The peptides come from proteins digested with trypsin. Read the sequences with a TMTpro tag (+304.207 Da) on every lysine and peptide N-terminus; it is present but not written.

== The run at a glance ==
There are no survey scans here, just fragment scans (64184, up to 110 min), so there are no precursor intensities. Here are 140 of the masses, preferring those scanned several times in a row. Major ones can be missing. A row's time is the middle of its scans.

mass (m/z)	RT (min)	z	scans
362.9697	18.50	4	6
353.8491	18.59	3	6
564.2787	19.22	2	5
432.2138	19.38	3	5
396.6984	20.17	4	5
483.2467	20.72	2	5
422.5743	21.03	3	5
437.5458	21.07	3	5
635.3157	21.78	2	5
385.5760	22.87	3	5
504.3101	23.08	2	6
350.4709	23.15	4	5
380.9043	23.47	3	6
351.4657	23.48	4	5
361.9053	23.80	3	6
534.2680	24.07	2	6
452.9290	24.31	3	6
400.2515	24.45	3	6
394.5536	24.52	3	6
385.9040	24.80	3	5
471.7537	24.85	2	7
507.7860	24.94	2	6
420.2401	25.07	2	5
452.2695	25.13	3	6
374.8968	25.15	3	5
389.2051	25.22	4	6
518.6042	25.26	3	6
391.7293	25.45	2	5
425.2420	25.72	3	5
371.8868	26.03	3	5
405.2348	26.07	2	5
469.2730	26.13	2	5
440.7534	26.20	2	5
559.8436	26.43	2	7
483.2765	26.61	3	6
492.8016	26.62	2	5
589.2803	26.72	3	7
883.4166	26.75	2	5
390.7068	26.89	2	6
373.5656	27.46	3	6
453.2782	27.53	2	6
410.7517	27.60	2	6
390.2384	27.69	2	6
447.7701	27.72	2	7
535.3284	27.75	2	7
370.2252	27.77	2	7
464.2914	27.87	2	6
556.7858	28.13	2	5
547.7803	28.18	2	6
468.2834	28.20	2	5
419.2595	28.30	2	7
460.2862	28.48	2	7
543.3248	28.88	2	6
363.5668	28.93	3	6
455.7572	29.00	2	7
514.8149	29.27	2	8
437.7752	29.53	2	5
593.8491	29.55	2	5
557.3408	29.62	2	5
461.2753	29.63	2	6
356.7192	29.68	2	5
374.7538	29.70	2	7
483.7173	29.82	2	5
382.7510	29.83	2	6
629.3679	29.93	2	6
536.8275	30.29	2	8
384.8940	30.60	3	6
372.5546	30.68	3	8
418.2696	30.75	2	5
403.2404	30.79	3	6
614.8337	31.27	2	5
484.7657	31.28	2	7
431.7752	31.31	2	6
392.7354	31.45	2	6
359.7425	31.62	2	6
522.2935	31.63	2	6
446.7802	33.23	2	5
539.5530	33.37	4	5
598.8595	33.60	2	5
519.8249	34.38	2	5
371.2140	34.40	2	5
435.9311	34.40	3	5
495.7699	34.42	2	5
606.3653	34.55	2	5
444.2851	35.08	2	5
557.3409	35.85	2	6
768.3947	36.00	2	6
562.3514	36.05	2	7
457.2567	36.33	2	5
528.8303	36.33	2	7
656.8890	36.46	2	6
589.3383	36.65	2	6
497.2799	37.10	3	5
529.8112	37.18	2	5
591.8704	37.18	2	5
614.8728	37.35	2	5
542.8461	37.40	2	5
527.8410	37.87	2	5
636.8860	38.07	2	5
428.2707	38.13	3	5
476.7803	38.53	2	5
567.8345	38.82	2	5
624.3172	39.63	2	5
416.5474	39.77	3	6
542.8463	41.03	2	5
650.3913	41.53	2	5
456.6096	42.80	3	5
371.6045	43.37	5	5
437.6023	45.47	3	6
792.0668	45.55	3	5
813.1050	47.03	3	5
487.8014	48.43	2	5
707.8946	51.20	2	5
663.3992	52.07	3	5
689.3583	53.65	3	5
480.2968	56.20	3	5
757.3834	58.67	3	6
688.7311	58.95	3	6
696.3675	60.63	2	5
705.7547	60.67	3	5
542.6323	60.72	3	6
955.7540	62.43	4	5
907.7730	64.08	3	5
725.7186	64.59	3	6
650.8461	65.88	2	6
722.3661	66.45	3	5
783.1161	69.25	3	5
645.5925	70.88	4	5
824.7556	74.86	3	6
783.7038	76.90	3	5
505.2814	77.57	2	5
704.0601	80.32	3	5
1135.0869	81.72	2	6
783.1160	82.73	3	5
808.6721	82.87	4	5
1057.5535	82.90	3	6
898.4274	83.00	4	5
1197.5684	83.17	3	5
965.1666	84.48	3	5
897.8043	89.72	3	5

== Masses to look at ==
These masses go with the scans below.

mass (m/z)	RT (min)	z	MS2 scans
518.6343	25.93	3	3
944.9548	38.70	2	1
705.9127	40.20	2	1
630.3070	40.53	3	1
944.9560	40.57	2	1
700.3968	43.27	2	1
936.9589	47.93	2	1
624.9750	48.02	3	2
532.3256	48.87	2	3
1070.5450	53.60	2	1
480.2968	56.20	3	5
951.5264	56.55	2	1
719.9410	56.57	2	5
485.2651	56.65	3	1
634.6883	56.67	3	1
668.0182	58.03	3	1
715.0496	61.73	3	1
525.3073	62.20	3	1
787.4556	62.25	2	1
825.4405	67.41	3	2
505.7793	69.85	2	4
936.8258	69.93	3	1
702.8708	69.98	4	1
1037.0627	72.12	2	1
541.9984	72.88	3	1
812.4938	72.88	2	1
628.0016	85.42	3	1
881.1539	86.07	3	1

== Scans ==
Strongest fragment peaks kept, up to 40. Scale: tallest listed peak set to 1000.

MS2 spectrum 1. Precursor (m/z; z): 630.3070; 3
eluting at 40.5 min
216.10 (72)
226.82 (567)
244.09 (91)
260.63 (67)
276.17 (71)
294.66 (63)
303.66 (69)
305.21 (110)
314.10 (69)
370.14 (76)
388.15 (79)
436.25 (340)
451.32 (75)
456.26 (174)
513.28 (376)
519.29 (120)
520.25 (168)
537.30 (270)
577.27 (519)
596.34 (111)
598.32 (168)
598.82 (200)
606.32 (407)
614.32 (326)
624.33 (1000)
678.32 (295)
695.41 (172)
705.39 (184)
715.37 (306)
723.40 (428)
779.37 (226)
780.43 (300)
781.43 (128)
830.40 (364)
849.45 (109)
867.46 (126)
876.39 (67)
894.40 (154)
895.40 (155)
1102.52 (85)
Shortlist: {"MTSVGSQDTTGPM[+15.9949]TR": "99%"}
Peak assignments: 276.17 -> y2; 520.25 -> y4; 260.63 -> y4^2; 577.27 -> y5; 678.32 -> y6; 779.37 -> y7; 894.40 -> y8; 436.25 -> b1; 537.30 -> b2; 624.33 -> b3; 723.40 -> b4; 867.46 -> b6; 456.26 -> y4-CH4SO; 513.28 -> y5-CH4SO; 614.32 -> y6-CH4SO; 715.37 -> y7-CH4SO; 830.40 -> y8-CH4SO; 876.39 -> y8-H2O; 519.29 -> b2-H2O; 606.32 -> b3-H2O; 705.39 -> b4-H2O; 849.45 -> b6-H2O; 596.34 -> a3; 695.41 -> a4; 216.10 -> int(SQ); 244.09 -> int(QD); 388.15 -> int(GSQD); 305.21 -> cleaved tag; 895.40 -> y8 isotope

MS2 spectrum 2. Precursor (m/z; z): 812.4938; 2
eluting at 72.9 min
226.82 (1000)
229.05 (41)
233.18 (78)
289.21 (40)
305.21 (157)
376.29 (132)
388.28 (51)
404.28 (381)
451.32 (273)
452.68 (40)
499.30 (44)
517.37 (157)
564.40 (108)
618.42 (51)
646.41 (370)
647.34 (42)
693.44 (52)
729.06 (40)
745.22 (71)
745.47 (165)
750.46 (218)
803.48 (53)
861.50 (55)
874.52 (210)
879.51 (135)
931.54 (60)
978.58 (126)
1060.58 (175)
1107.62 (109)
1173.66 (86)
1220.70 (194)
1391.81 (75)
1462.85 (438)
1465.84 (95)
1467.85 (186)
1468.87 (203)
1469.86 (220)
Shortlist: {"VLEVEGELK": "99%"}
Peak assignments: 451.32 -> y1; 564.40 -> y2; 693.44 -> y3; 750.46 -> y4; 879.51 -> y5; 978.58 -> y6; 1107.62 -> y7; 1220.70 -> y8; 404.28 -> b1; 517.37 -> b2; 646.41 -> b3; 745.47 -> b4; 874.52 -> b5; 931.54 -> b6; 1060.58 -> b7; 1173.66 -> b8; 861.50 -> y5-H2O; 376.29 -> a1; 618.42 -> a3; 803.48 -> prec-H2O^2; 305.21 -> cleaved tag

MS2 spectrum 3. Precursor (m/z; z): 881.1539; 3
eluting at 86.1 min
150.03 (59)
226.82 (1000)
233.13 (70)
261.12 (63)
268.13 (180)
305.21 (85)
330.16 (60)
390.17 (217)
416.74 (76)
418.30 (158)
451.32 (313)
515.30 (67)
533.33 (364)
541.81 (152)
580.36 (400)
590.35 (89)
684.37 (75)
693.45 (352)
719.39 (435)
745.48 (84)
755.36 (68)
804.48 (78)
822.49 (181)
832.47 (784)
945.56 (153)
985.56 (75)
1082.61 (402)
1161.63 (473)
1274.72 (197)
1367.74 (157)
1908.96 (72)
Shortlist: {"LN[+0.9840]GEIITDLPTSPYELEK": "99%"}
Peak assignments: 451.32 -> y1; 580.36 -> y2; 693.45 -> y3; 822.49 -> y4; 985.56 -> y5; 1082.61 -> y6; 541.81 -> y6^2; 1367.74 -> y9; 684.37 -> y9^2; 418.30 -> b1; 533.33 -> b2; 590.35 -> b3; 719.39 -> b4; 832.47 -> b5; 945.56 -> b6; 1161.63 -> b8; 1274.72 -> b9; 804.48 -> y4-H2O; 233.13 -> int(PY-CO); 261.12 -> int(PY); 330.16 -> int(ITD); 390.17 -> int(PYE); 305.21 -> cleaved tag

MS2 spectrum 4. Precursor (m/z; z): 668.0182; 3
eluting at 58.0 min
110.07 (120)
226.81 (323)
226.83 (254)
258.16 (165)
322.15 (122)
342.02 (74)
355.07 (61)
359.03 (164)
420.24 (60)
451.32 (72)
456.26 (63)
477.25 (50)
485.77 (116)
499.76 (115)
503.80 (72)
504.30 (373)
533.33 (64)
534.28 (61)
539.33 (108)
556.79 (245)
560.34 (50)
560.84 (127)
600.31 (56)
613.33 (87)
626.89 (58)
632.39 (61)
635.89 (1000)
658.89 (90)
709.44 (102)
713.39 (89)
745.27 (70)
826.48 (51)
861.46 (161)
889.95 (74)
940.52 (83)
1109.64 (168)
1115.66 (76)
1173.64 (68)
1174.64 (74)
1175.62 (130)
Shortlist: {"DLVNDHNIIQVDM[+15.9949]R": "99%"}
Peak assignments: 322.15 -> y2; 420.24 -> b1; 533.33 -> b2; 632.39 -> b3; 861.46 -> b5; 499.76 -> b6^2; 556.79 -> b7^2; 613.33 -> b8^2; 258.16 -> y2-CH4SO; 600.31 -> y5-CH4SO; 713.39 -> y6-CH4SO; 826.48 -> y7-CH4SO; 940.52 -> y8-CH4SO; 110.07 -> imm H

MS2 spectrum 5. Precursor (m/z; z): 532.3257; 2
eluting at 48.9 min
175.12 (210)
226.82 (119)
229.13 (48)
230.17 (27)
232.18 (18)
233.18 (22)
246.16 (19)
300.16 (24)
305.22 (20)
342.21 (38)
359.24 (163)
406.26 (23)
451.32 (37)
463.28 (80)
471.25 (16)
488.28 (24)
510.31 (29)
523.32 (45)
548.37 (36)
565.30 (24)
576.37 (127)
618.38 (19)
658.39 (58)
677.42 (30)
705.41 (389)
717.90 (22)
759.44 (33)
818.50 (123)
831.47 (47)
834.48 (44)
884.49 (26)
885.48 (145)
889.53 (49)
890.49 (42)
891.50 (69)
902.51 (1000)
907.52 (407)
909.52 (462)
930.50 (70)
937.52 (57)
Shortlist: {"TGIELAR": "99%"}
Peak assignments: 175.12 -> y1; 246.16 -> y2; 359.24 -> y3; 488.28 -> y4; 658.39 -> y6; 406.26 -> b1; 463.28 -> b2; 576.37 -> b3; 705.41 -> b4; 818.50 -> b5; 889.53 -> b6; 229.13 -> y2-NH3; 342.21 -> y3-NH3; 471.25 -> y4-NH3; 548.37 -> a3; 677.42 -> a4; 523.32 -> prec-H2O^2; 300.16 -> int(GIE); 305.22 -> cleaved tag

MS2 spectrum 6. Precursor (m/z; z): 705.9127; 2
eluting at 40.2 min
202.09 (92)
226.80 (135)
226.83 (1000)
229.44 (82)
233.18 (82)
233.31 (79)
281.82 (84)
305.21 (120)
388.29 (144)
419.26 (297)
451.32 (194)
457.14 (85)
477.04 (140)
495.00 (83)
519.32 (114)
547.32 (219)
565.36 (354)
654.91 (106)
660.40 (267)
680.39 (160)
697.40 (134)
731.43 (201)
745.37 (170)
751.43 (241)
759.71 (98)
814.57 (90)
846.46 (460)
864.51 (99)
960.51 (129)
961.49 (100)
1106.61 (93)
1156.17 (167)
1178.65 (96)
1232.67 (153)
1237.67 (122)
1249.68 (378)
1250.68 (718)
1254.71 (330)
Shortlist: {"NQLADNK": "99%"}
Peak assignments: 451.32 -> y1; 565.36 -> y2; 680.39 -> y3; 751.43 -> y4; 864.51 -> y5; 419.26 -> b1; 547.32 -> b2; 660.40 -> b3; 731.43 -> b4; 846.46 -> b5; 960.51 -> b6; 519.32 -> a2; 697.40 -> prec-NH3^2; 305.21 -> cleaved tag

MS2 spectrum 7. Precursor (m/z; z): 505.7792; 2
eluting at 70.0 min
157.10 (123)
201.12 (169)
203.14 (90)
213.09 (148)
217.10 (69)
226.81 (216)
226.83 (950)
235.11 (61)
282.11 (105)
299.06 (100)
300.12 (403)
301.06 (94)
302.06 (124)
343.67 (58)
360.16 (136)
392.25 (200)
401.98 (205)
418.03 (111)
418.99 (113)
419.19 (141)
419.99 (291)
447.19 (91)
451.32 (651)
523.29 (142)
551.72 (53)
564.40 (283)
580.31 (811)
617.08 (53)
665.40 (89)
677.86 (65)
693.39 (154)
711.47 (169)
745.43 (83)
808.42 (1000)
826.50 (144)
Shortlist: {"SMGIDIA": "60%", "none of these": "40%"}
Peak assignments: 203.14 -> y2; 392.25 -> b1; 523.29 -> b2; 580.31 -> b3; 693.39 -> b4; 808.42 -> b5; 665.40 -> a4

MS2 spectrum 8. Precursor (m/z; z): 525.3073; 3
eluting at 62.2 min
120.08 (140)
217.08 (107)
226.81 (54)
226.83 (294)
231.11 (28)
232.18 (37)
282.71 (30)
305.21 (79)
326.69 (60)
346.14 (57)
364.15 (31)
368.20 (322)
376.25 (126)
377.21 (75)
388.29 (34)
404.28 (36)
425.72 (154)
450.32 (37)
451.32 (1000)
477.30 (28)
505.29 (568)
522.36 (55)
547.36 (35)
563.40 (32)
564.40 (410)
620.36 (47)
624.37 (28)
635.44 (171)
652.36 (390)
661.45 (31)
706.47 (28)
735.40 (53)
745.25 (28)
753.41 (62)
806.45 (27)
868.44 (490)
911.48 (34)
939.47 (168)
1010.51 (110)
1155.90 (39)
Shortlist: {"AQ[+0.9840]FTDAAIK": "99%"}
Peak assignments: 451.32 -> y1; 564.40 -> y2; 282.71 -> y2^2; 635.44 -> y3; 706.47 -> y4; 376.25 -> b1; 505.29 -> b2; 652.36 -> b3; 753.41 -> b4; 868.44 -> b5; 939.47 -> b6; 1010.51 -> b7; 735.40 -> b4-H2O; 477.30 -> a2; 624.37 -> a3; 911.48 -> a6; 217.08 -> int(TD); 346.14 -> int(FTD-H2O); 364.15 -> int(FTD); 120.08 -> imm F; 305.21 -> cleaved tag

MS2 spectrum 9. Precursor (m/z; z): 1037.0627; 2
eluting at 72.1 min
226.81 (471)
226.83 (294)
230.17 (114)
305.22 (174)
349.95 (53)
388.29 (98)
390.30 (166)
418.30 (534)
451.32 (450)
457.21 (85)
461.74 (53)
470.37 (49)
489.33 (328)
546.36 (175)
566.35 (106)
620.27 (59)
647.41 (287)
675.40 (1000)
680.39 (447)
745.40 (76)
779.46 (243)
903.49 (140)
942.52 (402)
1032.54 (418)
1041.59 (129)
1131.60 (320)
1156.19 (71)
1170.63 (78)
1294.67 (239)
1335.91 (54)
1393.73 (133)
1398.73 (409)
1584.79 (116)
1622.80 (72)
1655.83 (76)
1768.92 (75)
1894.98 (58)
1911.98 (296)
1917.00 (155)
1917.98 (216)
Shortlist: {"LAGEPMEVYVNDK": "99%"}
Peak assignments: 451.32 -> y1; 566.35 -> y2; 680.39 -> y3; 779.46 -> y4; 942.52 -> y5; 1041.59 -> y6; 1170.63 -> y7; 1398.73 -> y9; 1584.79 -> y11; 1655.83 -> y12; 418.30 -> b1; 489.33 -> b2; 546.36 -> b3; 675.40 -> b4; 903.49 -> b6; 1032.54 -> b7; 1131.60 -> b8; 1294.67 -> b9; 1393.73 -> b10; 1622.80 -> b12; 390.30 -> a1; 647.41 -> a4; 457.21 -> int(PMEV); 620.27 -> int(PMEVY); 305.22 -> cleaved tag

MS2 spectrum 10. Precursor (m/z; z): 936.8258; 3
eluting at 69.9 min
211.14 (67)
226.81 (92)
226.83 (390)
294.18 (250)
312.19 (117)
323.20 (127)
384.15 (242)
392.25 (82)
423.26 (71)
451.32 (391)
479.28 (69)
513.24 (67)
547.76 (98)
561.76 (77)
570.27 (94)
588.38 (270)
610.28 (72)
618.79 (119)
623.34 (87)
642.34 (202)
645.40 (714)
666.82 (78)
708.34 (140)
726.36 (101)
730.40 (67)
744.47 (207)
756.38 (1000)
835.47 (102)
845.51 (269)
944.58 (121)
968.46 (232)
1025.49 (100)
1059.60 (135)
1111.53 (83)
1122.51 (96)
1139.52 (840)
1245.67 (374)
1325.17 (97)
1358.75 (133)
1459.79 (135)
Shortlist: {"SSYNPDGNPLTIGEDVTVGHK": "99%"}
Peak assignments: 451.32 -> y1; 588.38 -> y2; 645.40 -> y3; 323.20 -> y3^2; 744.47 -> y4; 845.51 -> y5; 423.26 -> y5^2; 944.58 -> y6; 1059.60 -> y7; 1245.67 -> y9; 623.34 -> y9^2; 1358.75 -> y10; 1459.79 -> y11; 730.40 -> y11^2; 835.47 -> y13^2; 392.25 -> b1; 479.28 -> b2; 642.34 -> b3; 756.38 -> b4; 968.46 -> b6; 1025.49 -> b7; 1139.52 -> b8; 1122.51 -> b8-NH3; 1111.53 -> a8; 211.14 -> int(PL); 294.18 -> int(PLT-H2O); 312.19 -> int(PLT); 384.15 -> int(NPDG)

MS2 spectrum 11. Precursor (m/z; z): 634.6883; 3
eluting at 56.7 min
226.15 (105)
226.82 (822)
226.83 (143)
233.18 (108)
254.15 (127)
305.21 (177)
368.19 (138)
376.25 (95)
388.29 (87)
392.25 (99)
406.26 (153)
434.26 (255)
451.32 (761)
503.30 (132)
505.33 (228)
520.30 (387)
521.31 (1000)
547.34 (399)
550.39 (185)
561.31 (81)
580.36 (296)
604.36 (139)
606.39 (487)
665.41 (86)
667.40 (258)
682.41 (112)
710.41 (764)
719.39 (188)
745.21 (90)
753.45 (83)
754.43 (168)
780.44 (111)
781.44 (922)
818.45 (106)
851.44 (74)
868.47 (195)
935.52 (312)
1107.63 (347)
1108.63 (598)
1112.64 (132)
Shortlist: {"EIYAPGVNSSEK": "99%"}
Peak assignments: 451.32 -> y1; 580.36 -> y2; 667.40 -> y3; 754.43 -> y4; 868.47 -> y5; 561.31 -> y8^2; 434.26 -> b1; 547.34 -> b2; 710.41 -> b3; 781.44 -> b4; 935.52 -> b6; 851.44 -> y5-NH3; 406.26 -> a1; 682.41 -> a3; 254.15 -> int(PGV); 368.19 -> int(PGVN); 305.21 -> cleaved tag

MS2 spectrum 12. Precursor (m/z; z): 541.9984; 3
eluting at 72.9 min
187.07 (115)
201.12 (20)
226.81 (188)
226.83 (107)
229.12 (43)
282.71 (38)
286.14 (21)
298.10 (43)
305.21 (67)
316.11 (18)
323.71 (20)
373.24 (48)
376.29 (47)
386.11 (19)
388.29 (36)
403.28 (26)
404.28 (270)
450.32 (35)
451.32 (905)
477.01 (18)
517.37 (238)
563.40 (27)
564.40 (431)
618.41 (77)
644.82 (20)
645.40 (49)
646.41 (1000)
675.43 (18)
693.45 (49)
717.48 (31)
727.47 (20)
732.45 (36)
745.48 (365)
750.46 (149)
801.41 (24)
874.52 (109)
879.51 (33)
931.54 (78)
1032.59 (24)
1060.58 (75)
Same neutral mass as scan 2, in a different charge state and at about the same time. Recurring here: that scan's b5, b6, b7, y1, y2, y3, y4 and y5.
Shortlist: {"VLEVEGELK": "99%"}
Peak assignments: 451.32 -> y1; 564.40 -> y2; 282.71 -> y2^2; 693.45 -> y3; 750.46 -> y4; 879.51 -> y5; 404.28 -> b1; 517.37 -> b2; 646.41 -> b3; 745.48 -> b4; 874.52 -> b5; 931.54 -> b6; 1060.58 -> b7; 675.43 -> y3-H2O; 732.45 -> y4-H2O; 727.47 -> b4-H2O; 376.29 -> a1; 618.41 -> a3; 717.48 -> a4; 1032.59 -> a7; 187.07 -> int(EG); 201.12 -> int(EV-CO); 229.12 -> int(EV); 286.14 -> int(VEG); 298.10 -> int(EGE-H2O); 316.11 -> int(EGE); 305.21 -> cleaved tag

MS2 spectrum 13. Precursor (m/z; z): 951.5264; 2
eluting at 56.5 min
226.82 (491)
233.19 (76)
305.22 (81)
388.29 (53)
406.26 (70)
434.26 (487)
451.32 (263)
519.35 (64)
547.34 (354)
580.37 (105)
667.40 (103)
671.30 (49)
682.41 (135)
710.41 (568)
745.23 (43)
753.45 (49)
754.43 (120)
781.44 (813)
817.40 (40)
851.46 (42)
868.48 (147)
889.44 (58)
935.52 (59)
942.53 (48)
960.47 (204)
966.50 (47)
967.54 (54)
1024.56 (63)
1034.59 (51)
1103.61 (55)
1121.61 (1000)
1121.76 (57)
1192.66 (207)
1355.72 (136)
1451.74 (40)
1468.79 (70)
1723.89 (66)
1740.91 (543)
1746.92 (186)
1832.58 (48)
Same neutral mass as scan 11, in a different charge state and at about the same time. Recurring here: that scan's b3, b4, b6, y1, y2, y3, y4 and y5.
Shortlist: {"EIYAPGVNSSEK": "99%"}
Peak assignments: 451.32 -> y1; 580.37 -> y2; 667.40 -> y3; 754.43 -> y4; 868.48 -> y5; 967.54 -> y6; 1024.56 -> y7; 1121.61 -> y8; 1192.66 -> y9; 1355.72 -> y10; 1468.79 -> y11; 434.26 -> b1; 547.34 -> b2; 710.41 -> b3; 781.44 -> b4; 935.52 -> b6; 1034.59 -> b7; 1451.74 -> b11; 851.46 -> y5-NH3; 1103.61 -> y8-H2O; 406.26 -> a1; 519.35 -> a2; 682.41 -> a3; 753.45 -> a4; 942.53 -> prec-H2O^2; 305.22 -> cleaved tag

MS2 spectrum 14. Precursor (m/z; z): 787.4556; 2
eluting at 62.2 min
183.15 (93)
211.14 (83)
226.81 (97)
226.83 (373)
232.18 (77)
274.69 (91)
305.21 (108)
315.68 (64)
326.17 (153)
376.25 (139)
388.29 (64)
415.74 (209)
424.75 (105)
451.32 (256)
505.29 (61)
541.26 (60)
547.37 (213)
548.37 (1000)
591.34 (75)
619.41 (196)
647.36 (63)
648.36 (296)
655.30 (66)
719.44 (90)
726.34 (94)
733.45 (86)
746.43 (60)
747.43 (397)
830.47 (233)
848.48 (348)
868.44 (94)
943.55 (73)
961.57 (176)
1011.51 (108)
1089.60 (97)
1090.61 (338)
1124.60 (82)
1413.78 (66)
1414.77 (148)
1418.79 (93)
The same neutral mass as scan 8, in a different charge state and at about the same time. Recurring here: that scan's b1, b2, b5 and y1.
Shortlist: {"AQ[+0.9840]FTDAAIK": "55%", "none of these": "45%"}
Peak assignments: 451.32 -> y1; 376.25 -> b1; 505.29 -> b2; 868.44 -> b5; 547.37 -> y2-NH3; 305.21 -> cleaved tag

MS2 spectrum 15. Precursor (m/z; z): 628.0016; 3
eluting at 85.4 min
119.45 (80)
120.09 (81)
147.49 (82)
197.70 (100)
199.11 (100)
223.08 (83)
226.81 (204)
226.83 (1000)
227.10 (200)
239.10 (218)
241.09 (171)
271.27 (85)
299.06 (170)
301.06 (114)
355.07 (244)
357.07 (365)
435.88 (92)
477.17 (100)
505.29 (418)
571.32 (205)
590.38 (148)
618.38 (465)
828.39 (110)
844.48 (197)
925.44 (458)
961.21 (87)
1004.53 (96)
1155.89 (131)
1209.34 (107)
Shortlist: {"EAIPELPTFEEFR": "90%"}
Peak assignments: 828.39 -> y6; 925.44 -> y7; 505.29 -> b2; 618.38 -> b3; 844.48 -> b5; 590.38 -> a3

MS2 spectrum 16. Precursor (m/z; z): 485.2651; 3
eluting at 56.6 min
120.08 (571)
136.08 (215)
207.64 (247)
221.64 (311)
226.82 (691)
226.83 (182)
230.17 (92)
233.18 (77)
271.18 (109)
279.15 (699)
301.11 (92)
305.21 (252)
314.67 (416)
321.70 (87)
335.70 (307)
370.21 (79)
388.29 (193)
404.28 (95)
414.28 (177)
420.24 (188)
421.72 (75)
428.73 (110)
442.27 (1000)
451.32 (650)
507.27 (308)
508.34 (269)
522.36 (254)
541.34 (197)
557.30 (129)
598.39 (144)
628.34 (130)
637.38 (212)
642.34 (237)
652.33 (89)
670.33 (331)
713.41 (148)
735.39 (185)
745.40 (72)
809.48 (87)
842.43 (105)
Shortlist: {"DSYFDAK": "99%"}
Peak assignments: 451.32 -> y1; 522.36 -> y2; 637.38 -> y3; 420.24 -> b1; 507.27 -> b2; 652.33 -> b3-H2O; 642.34 -> a3; 120.08 -> imm F; 136.08 -> imm Y; 305.21 -> cleaved tag

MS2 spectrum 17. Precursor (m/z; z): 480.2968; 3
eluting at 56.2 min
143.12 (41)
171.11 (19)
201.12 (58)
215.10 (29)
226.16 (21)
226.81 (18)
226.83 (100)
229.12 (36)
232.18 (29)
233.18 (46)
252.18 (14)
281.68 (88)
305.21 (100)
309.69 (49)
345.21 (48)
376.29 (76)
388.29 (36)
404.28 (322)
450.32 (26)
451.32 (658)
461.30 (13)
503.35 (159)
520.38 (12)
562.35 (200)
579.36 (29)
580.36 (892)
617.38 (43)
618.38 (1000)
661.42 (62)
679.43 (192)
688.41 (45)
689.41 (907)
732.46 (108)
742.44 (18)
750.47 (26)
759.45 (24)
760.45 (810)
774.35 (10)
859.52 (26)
Shortlist: {"VVDAAVEK": "99%"}
Peak assignments: 451.32 -> y1; 226.16 -> y1^2; 580.36 -> y2; 679.43 -> y3; 750.47 -> y4; 404.28 -> b1; 503.35 -> b2; 618.38 -> b3; 689.41 -> b4; 760.45 -> b5; 859.52 -> b6; 562.35 -> y2-H2O; 281.68 -> y2-H2O^2; 661.42 -> y3-H2O; 732.46 -> y4-H2O; 742.44 -> b5-H2O; 376.29 -> a1; 143.12 -> int(AV-CO); 171.11 -> int(AV); 201.12 -> int(VE-CO); 215.10 -> int(VD); 229.12 -> int(VE); 305.21 -> cleaved tag

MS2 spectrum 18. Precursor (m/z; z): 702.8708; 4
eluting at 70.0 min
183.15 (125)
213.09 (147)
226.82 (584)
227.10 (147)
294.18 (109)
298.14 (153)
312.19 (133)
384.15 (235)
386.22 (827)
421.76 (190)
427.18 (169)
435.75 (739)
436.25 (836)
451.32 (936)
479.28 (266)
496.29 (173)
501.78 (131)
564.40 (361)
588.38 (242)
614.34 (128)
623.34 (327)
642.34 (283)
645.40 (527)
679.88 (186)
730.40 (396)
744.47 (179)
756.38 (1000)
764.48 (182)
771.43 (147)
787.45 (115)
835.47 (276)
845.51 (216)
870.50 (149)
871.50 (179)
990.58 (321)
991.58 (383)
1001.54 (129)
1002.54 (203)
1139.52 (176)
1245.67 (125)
The same neutral mass as scan 10, at another charge and at about the same time. Recurring here: that scan's y2, y3, y4, y5, y9, y9^2, y11^2 and y13^2.
Shortlist: {"SSYNPDGNPLTIGEDVTVGHK": "99%"}
Peak assignments: 451.32 -> y1; 588.38 -> y2; 645.40 -> y3; 744.47 -> y4; 845.51 -> y5; 1245.67 -> y9; 623.34 -> y9^2; 679.88 -> y10^2; 730.40 -> y11^2; 835.47 -> y13^2; 614.34 -> y15^3; 479.28 -> b2; 642.34 -> b3; 756.38 -> b4; 1139.52 -> b8; 213.09 -> int(PD); 294.18 -> int(PLT-H2O); 312.19 -> int(PLT); 384.15 -> int(NPDG)
Probably mixed in: HTVEVMIPEAEIK (3+, m/z 702.07): 564.40 -> y2; 764.48 -> y4; 771.43 -> b4; 870.50 -> b5; 990.58 -> y6; 1001.54 -> b6

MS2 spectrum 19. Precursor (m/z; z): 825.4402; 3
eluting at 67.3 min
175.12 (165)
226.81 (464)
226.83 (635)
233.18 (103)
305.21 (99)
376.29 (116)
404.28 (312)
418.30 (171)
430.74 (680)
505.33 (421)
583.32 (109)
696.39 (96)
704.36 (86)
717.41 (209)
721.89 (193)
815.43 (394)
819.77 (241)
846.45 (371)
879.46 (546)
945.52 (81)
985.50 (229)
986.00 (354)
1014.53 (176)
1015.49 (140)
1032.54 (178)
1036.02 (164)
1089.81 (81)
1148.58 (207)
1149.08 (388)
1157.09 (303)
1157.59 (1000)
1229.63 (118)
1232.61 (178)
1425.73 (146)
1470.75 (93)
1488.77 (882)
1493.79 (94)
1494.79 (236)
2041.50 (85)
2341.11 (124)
Shortlist: {"VTPDEVSPVTLGDNLTSNRR": "90%"}
Peak assignments: 175.12 -> y1; 430.74 -> y7^2; 721.89 -> y13^2; 879.46 -> y16^2; 985.50 -> y18^2; 1036.02 -> y19^2; 404.28 -> b1; 505.33 -> b2; 717.41 -> b4; 846.45 -> b5; 945.52 -> b6; 1032.54 -> b7; 1015.49 -> y9-NH3; 1229.63 -> y11-NH3; 1425.73 -> y13-NH3; 376.29 -> a1; 819.77 -> prec-NH3^3; 305.21 -> cleaved tag; 986.00 -> y18^2 isotope

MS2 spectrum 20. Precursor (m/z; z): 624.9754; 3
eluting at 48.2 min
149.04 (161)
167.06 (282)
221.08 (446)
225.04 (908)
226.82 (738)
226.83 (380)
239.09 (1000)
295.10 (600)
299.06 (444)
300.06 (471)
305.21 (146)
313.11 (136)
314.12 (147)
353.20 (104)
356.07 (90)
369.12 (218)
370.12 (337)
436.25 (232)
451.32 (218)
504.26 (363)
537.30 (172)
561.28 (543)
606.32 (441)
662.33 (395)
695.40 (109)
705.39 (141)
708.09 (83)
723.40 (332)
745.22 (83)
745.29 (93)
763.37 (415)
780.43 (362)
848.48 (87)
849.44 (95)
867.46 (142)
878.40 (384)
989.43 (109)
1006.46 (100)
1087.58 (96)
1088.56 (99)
Compared with scan 1, the neutral mass is about 15.99 Da lighter. Recurring here: scan 1's b1, b2, b4 and b6. Moved by the same mass: scan 1's y4 to 504.26, y5 to 561.28, y6 to 662.33, y7 to 763.37, y8 to 878.40.
Shortlist: {"MTSVGSQDTTGPMTR": "99%"}
Peak assignments: 504.26 -> y4; 561.28 -> y5; 662.33 -> y6; 763.37 -> y7; 878.40 -> y8; 1006.46 -> y9; 436.25 -> b1; 537.30 -> b2; 723.40 -> b4; 780.43 -> b5; 867.46 -> b6; 989.43 -> y9-NH3; 606.32 -> b3-H2O; 705.39 -> b4-H2O; 849.44 -> b6-H2O; 695.40 -> a4; 305.21 -> cleaved tag

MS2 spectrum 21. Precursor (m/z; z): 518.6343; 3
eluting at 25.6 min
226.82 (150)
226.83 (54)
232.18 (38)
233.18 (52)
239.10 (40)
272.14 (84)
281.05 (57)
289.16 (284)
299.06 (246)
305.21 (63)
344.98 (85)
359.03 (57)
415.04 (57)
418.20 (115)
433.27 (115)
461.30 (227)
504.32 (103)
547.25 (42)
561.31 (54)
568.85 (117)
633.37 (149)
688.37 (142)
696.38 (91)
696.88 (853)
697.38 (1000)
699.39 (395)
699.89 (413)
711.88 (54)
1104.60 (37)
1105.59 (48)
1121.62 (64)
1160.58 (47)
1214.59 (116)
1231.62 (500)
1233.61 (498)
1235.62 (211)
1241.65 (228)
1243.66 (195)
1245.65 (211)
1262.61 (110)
Shortlist: {"QAAKEENR": "99%"}
Peak assignments: 289.16 -> y2; 418.20 -> y3; 547.25 -> y4; 1121.62 -> y7; 561.31 -> y7^2; 433.27 -> b1; 504.32 -> b4^2; 568.85 -> b5^2; 633.37 -> b6^2; 272.14 -> y2-NH3; 1104.60 -> y7-NH3; 305.21 -> cleaved tag; 1105.59 -> y7-NH3 isotope

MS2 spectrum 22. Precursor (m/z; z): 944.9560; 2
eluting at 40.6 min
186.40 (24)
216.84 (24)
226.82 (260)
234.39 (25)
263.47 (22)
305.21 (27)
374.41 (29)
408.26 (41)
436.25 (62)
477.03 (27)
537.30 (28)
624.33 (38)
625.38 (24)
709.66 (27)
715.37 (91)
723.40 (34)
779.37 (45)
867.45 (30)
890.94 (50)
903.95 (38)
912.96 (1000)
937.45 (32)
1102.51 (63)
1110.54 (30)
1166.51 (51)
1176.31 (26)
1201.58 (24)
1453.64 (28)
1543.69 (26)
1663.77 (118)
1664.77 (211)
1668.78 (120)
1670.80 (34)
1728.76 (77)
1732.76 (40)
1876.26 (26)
The same neutral mass as scan 1, in a different charge state and at about the same time. The peaks in common include that scan's b1, b2, b3, b4, b6 and y7.
Shortlist: {"MTSVGSQDTTGPM[+15.9949]TR": "90%"}
Peak assignments: 779.37 -> y7; 1166.51 -> y11; 1453.64 -> y14; 436.25 -> b1; 537.30 -> b2; 624.33 -> b3; 723.40 -> b4; 867.45 -> b6; 1110.54 -> b8; 715.37 -> y7-CH4SO; 1102.51 -> y11-CH4SO; 1201.58 -> y12-CH4SO; 408.26 -> a1; 912.96 -> prec-CH4SO^2; 305.21 -> cleaved tag

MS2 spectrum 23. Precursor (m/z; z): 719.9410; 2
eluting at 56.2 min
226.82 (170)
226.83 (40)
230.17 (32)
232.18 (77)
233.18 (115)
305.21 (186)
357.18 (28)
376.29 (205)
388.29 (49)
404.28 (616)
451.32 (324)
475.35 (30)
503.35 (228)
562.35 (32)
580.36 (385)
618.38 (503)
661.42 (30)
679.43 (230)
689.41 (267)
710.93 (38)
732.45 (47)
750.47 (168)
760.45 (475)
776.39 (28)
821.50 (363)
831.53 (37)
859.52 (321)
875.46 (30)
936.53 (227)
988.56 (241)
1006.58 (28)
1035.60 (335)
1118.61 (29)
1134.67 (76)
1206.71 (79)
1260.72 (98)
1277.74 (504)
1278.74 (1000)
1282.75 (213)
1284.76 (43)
The same neutral mass as scan 17, at another charge and at about the same time. Shared peaks include that scan's b3, b4, b5, b6, y1, y2, y3 and y4.
Shortlist: {"VVDAAVEK": "99%"}
Peak assignments: 451.32 -> y1; 580.36 -> y2; 679.43 -> y3; 750.47 -> y4; 821.50 -> y5; 936.53 -> y6; 1035.60 -> y7; 404.28 -> b1; 503.35 -> b2; 618.38 -> b3; 689.41 -> b4; 760.45 -> b5; 859.52 -> b6; 988.56 -> b7; 562.35 -> y2-H2O; 661.42 -> y3-H2O; 732.45 -> y4-H2O; 376.29 -> a1; 475.35 -> a2; 831.53 -> a6; 710.93 -> prec-H2O^2; 357.18 -> int(VDAA); 305.21 -> cleaved tag

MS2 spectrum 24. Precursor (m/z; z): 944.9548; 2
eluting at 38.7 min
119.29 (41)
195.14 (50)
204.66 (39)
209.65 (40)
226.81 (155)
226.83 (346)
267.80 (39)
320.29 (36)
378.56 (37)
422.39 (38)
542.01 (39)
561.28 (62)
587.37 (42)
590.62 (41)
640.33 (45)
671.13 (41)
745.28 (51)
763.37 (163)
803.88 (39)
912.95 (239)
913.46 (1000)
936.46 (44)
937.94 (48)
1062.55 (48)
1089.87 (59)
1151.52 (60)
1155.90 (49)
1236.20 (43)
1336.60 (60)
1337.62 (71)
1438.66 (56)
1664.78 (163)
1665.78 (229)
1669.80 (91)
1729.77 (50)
Shortlist: {"M[+15.9949]TSVGSQDTTGPMTR": "90%"}
Peak assignments: 561.28 -> y5; 763.37 -> y7; 1336.60 -> y13; 640.33 -> b3; 912.95 -> prec-CH4SO^2; 936.46 -> prec-NH3^2; 1337.62 -> y13 isotope

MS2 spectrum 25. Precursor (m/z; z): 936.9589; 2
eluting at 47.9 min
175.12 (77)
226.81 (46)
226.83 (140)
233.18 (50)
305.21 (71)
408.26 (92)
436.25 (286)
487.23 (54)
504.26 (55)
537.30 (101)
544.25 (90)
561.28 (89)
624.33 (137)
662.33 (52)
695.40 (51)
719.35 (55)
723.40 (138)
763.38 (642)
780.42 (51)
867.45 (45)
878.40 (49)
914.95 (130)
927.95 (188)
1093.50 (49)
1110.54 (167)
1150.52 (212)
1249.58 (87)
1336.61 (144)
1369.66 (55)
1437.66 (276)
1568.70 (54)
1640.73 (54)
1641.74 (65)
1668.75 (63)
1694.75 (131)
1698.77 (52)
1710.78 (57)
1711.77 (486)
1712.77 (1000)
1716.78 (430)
The same neutral mass as scan 20, at another charge and at about the same time. Recurring here: scan 20's b4, b5, b6, y4, y5, y6, y7 and y8.
Shortlist: {"MTSVGSQDTTGPMTR": "99%"}
Peak assignments: 175.12 -> y1; 504.26 -> y4; 561.28 -> y5; 662.33 -> y6; 763.38 -> y7; 878.40 -> y8; 1093.50 -> y10; 1150.52 -> y11; 1249.58 -> y12; 1336.61 -> y13; 1437.66 -> y14; 436.25 -> b1; 537.30 -> b2; 624.33 -> b3; 723.40 -> b4; 780.42 -> b5; 867.45 -> b6; 1110.54 -> b8; 1369.66 -> b11; 487.23 -> y4-NH3; 544.25 -> y5-NH3; 408.26 -> a1; 695.40 -> a4; 927.95 -> prec-H2O^2; 305.21 -> cleaved tag

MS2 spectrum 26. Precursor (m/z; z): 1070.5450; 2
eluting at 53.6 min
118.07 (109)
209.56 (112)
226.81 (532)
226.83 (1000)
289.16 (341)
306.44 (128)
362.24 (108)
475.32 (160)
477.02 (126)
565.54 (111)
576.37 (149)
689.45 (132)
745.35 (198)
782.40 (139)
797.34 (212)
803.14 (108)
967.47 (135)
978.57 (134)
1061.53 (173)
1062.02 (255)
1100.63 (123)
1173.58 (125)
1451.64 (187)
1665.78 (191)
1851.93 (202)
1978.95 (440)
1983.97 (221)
Shortlist: {"GITISTTHVEYETDNR": "90%"}
Peak assignments: 289.16 -> y2; 797.34 -> y6; 1451.64 -> y12; 1665.78 -> y14; 362.24 -> b1; 475.32 -> b2; 576.37 -> b3; 689.45 -> b4; 978.57 -> b7; 1851.93 -> b14; 1061.53 -> prec-H2O^2; 1062.02 -> prec-NH3^2

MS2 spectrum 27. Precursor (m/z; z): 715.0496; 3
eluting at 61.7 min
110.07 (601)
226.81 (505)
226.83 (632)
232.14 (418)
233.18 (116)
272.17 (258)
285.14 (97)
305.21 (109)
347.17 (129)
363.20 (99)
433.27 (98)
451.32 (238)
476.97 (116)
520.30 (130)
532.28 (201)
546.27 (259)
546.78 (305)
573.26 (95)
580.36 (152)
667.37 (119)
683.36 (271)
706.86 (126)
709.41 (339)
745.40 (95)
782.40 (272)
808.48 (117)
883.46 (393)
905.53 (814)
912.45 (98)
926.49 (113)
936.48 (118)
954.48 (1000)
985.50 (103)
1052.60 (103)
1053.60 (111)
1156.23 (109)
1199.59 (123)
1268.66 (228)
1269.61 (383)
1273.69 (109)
Shortlist: {"QSFDTAHFPVEEK": "99%"}
Peak assignments: 451.32 -> y1; 580.36 -> y2; 709.41 -> y3; 808.48 -> y4; 905.53 -> y5; 1052.60 -> y6; 433.27 -> b1; 520.30 -> b2; 667.37 -> b3; 782.40 -> b4; 954.48 -> b6; 546.27 -> b7^2; 936.48 -> b6-H2O; 926.49 -> a6; 285.14 -> int(HF); 110.07 -> imm H; 305.21 -> cleaved tag; 546.78 -> b7^2 isotope

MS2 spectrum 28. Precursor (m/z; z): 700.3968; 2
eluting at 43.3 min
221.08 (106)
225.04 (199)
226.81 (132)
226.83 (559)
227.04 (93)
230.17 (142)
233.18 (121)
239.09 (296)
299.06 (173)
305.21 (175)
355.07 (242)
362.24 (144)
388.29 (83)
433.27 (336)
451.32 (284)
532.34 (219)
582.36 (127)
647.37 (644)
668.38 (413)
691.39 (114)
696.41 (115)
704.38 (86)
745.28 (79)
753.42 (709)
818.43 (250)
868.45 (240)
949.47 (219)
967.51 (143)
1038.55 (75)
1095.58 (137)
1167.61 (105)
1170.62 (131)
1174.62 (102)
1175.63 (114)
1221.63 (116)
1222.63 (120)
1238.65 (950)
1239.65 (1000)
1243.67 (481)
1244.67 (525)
Shortlist: {"GAVDGNMK": "99%"}
Peak assignments: 451.32 -> y1; 582.36 -> y2; 696.41 -> y3; 753.42 -> y4; 868.45 -> y5; 967.51 -> y6; 1038.55 -> y7; 362.24 -> b1; 433.27 -> b2; 532.34 -> b3; 647.37 -> b4; 704.38 -> b5; 818.43 -> b6; 949.47 -> b7; 691.39 -> prec-H2O^2; 305.21 -> cleaved tag

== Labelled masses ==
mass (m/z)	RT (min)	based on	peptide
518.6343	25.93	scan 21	QAAKEENR
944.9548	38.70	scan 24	M[+15.9949]TSVGSQDTTGPMTR
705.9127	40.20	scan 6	NQLADNK
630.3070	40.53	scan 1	MTSVGSQDTTGPM[+15.9949]TR
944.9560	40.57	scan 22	MTSVGSQDTTGPM[+15.9949]TR
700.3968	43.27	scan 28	GAVDGNMK
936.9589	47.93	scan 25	MTSVGSQDTTGPMTR
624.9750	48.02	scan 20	MTSVGSQDTTGPMTR
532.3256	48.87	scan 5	TGIELAR
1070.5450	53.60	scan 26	GITISTTHVEYETDNR
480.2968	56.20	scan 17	VVDAAVEK
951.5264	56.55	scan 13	EIYAPGVNSSEK
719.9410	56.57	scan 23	VVDAAVEK
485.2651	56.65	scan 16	DSYFDAK
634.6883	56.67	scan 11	EIYAPGVNSSEK
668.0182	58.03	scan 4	DLVNDHNIIQVDM[+15.9949]R
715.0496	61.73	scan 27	QSFDTAHFPVEEK
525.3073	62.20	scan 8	AQ[+0.9840]FTDAAIK
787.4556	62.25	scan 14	AQ[+0.9840]FTDAAIK (uncertain)
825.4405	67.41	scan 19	VTPDEVSPVTLGDNLTSNRR
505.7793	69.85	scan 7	SMGIDIA (uncertain)
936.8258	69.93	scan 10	SSYNPDGNPLTIGEDVTVGHK
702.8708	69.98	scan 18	SSYNPDGNPLTIGEDVTVGHK
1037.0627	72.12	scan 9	LAGEPMEVYVNDK
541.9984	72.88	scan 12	VLEVEGELK
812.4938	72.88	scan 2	VLEVEGELK
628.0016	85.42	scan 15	EAIPELPTFEEFR
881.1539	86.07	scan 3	LN[+0.9840]GEIITDLPTSPYELEK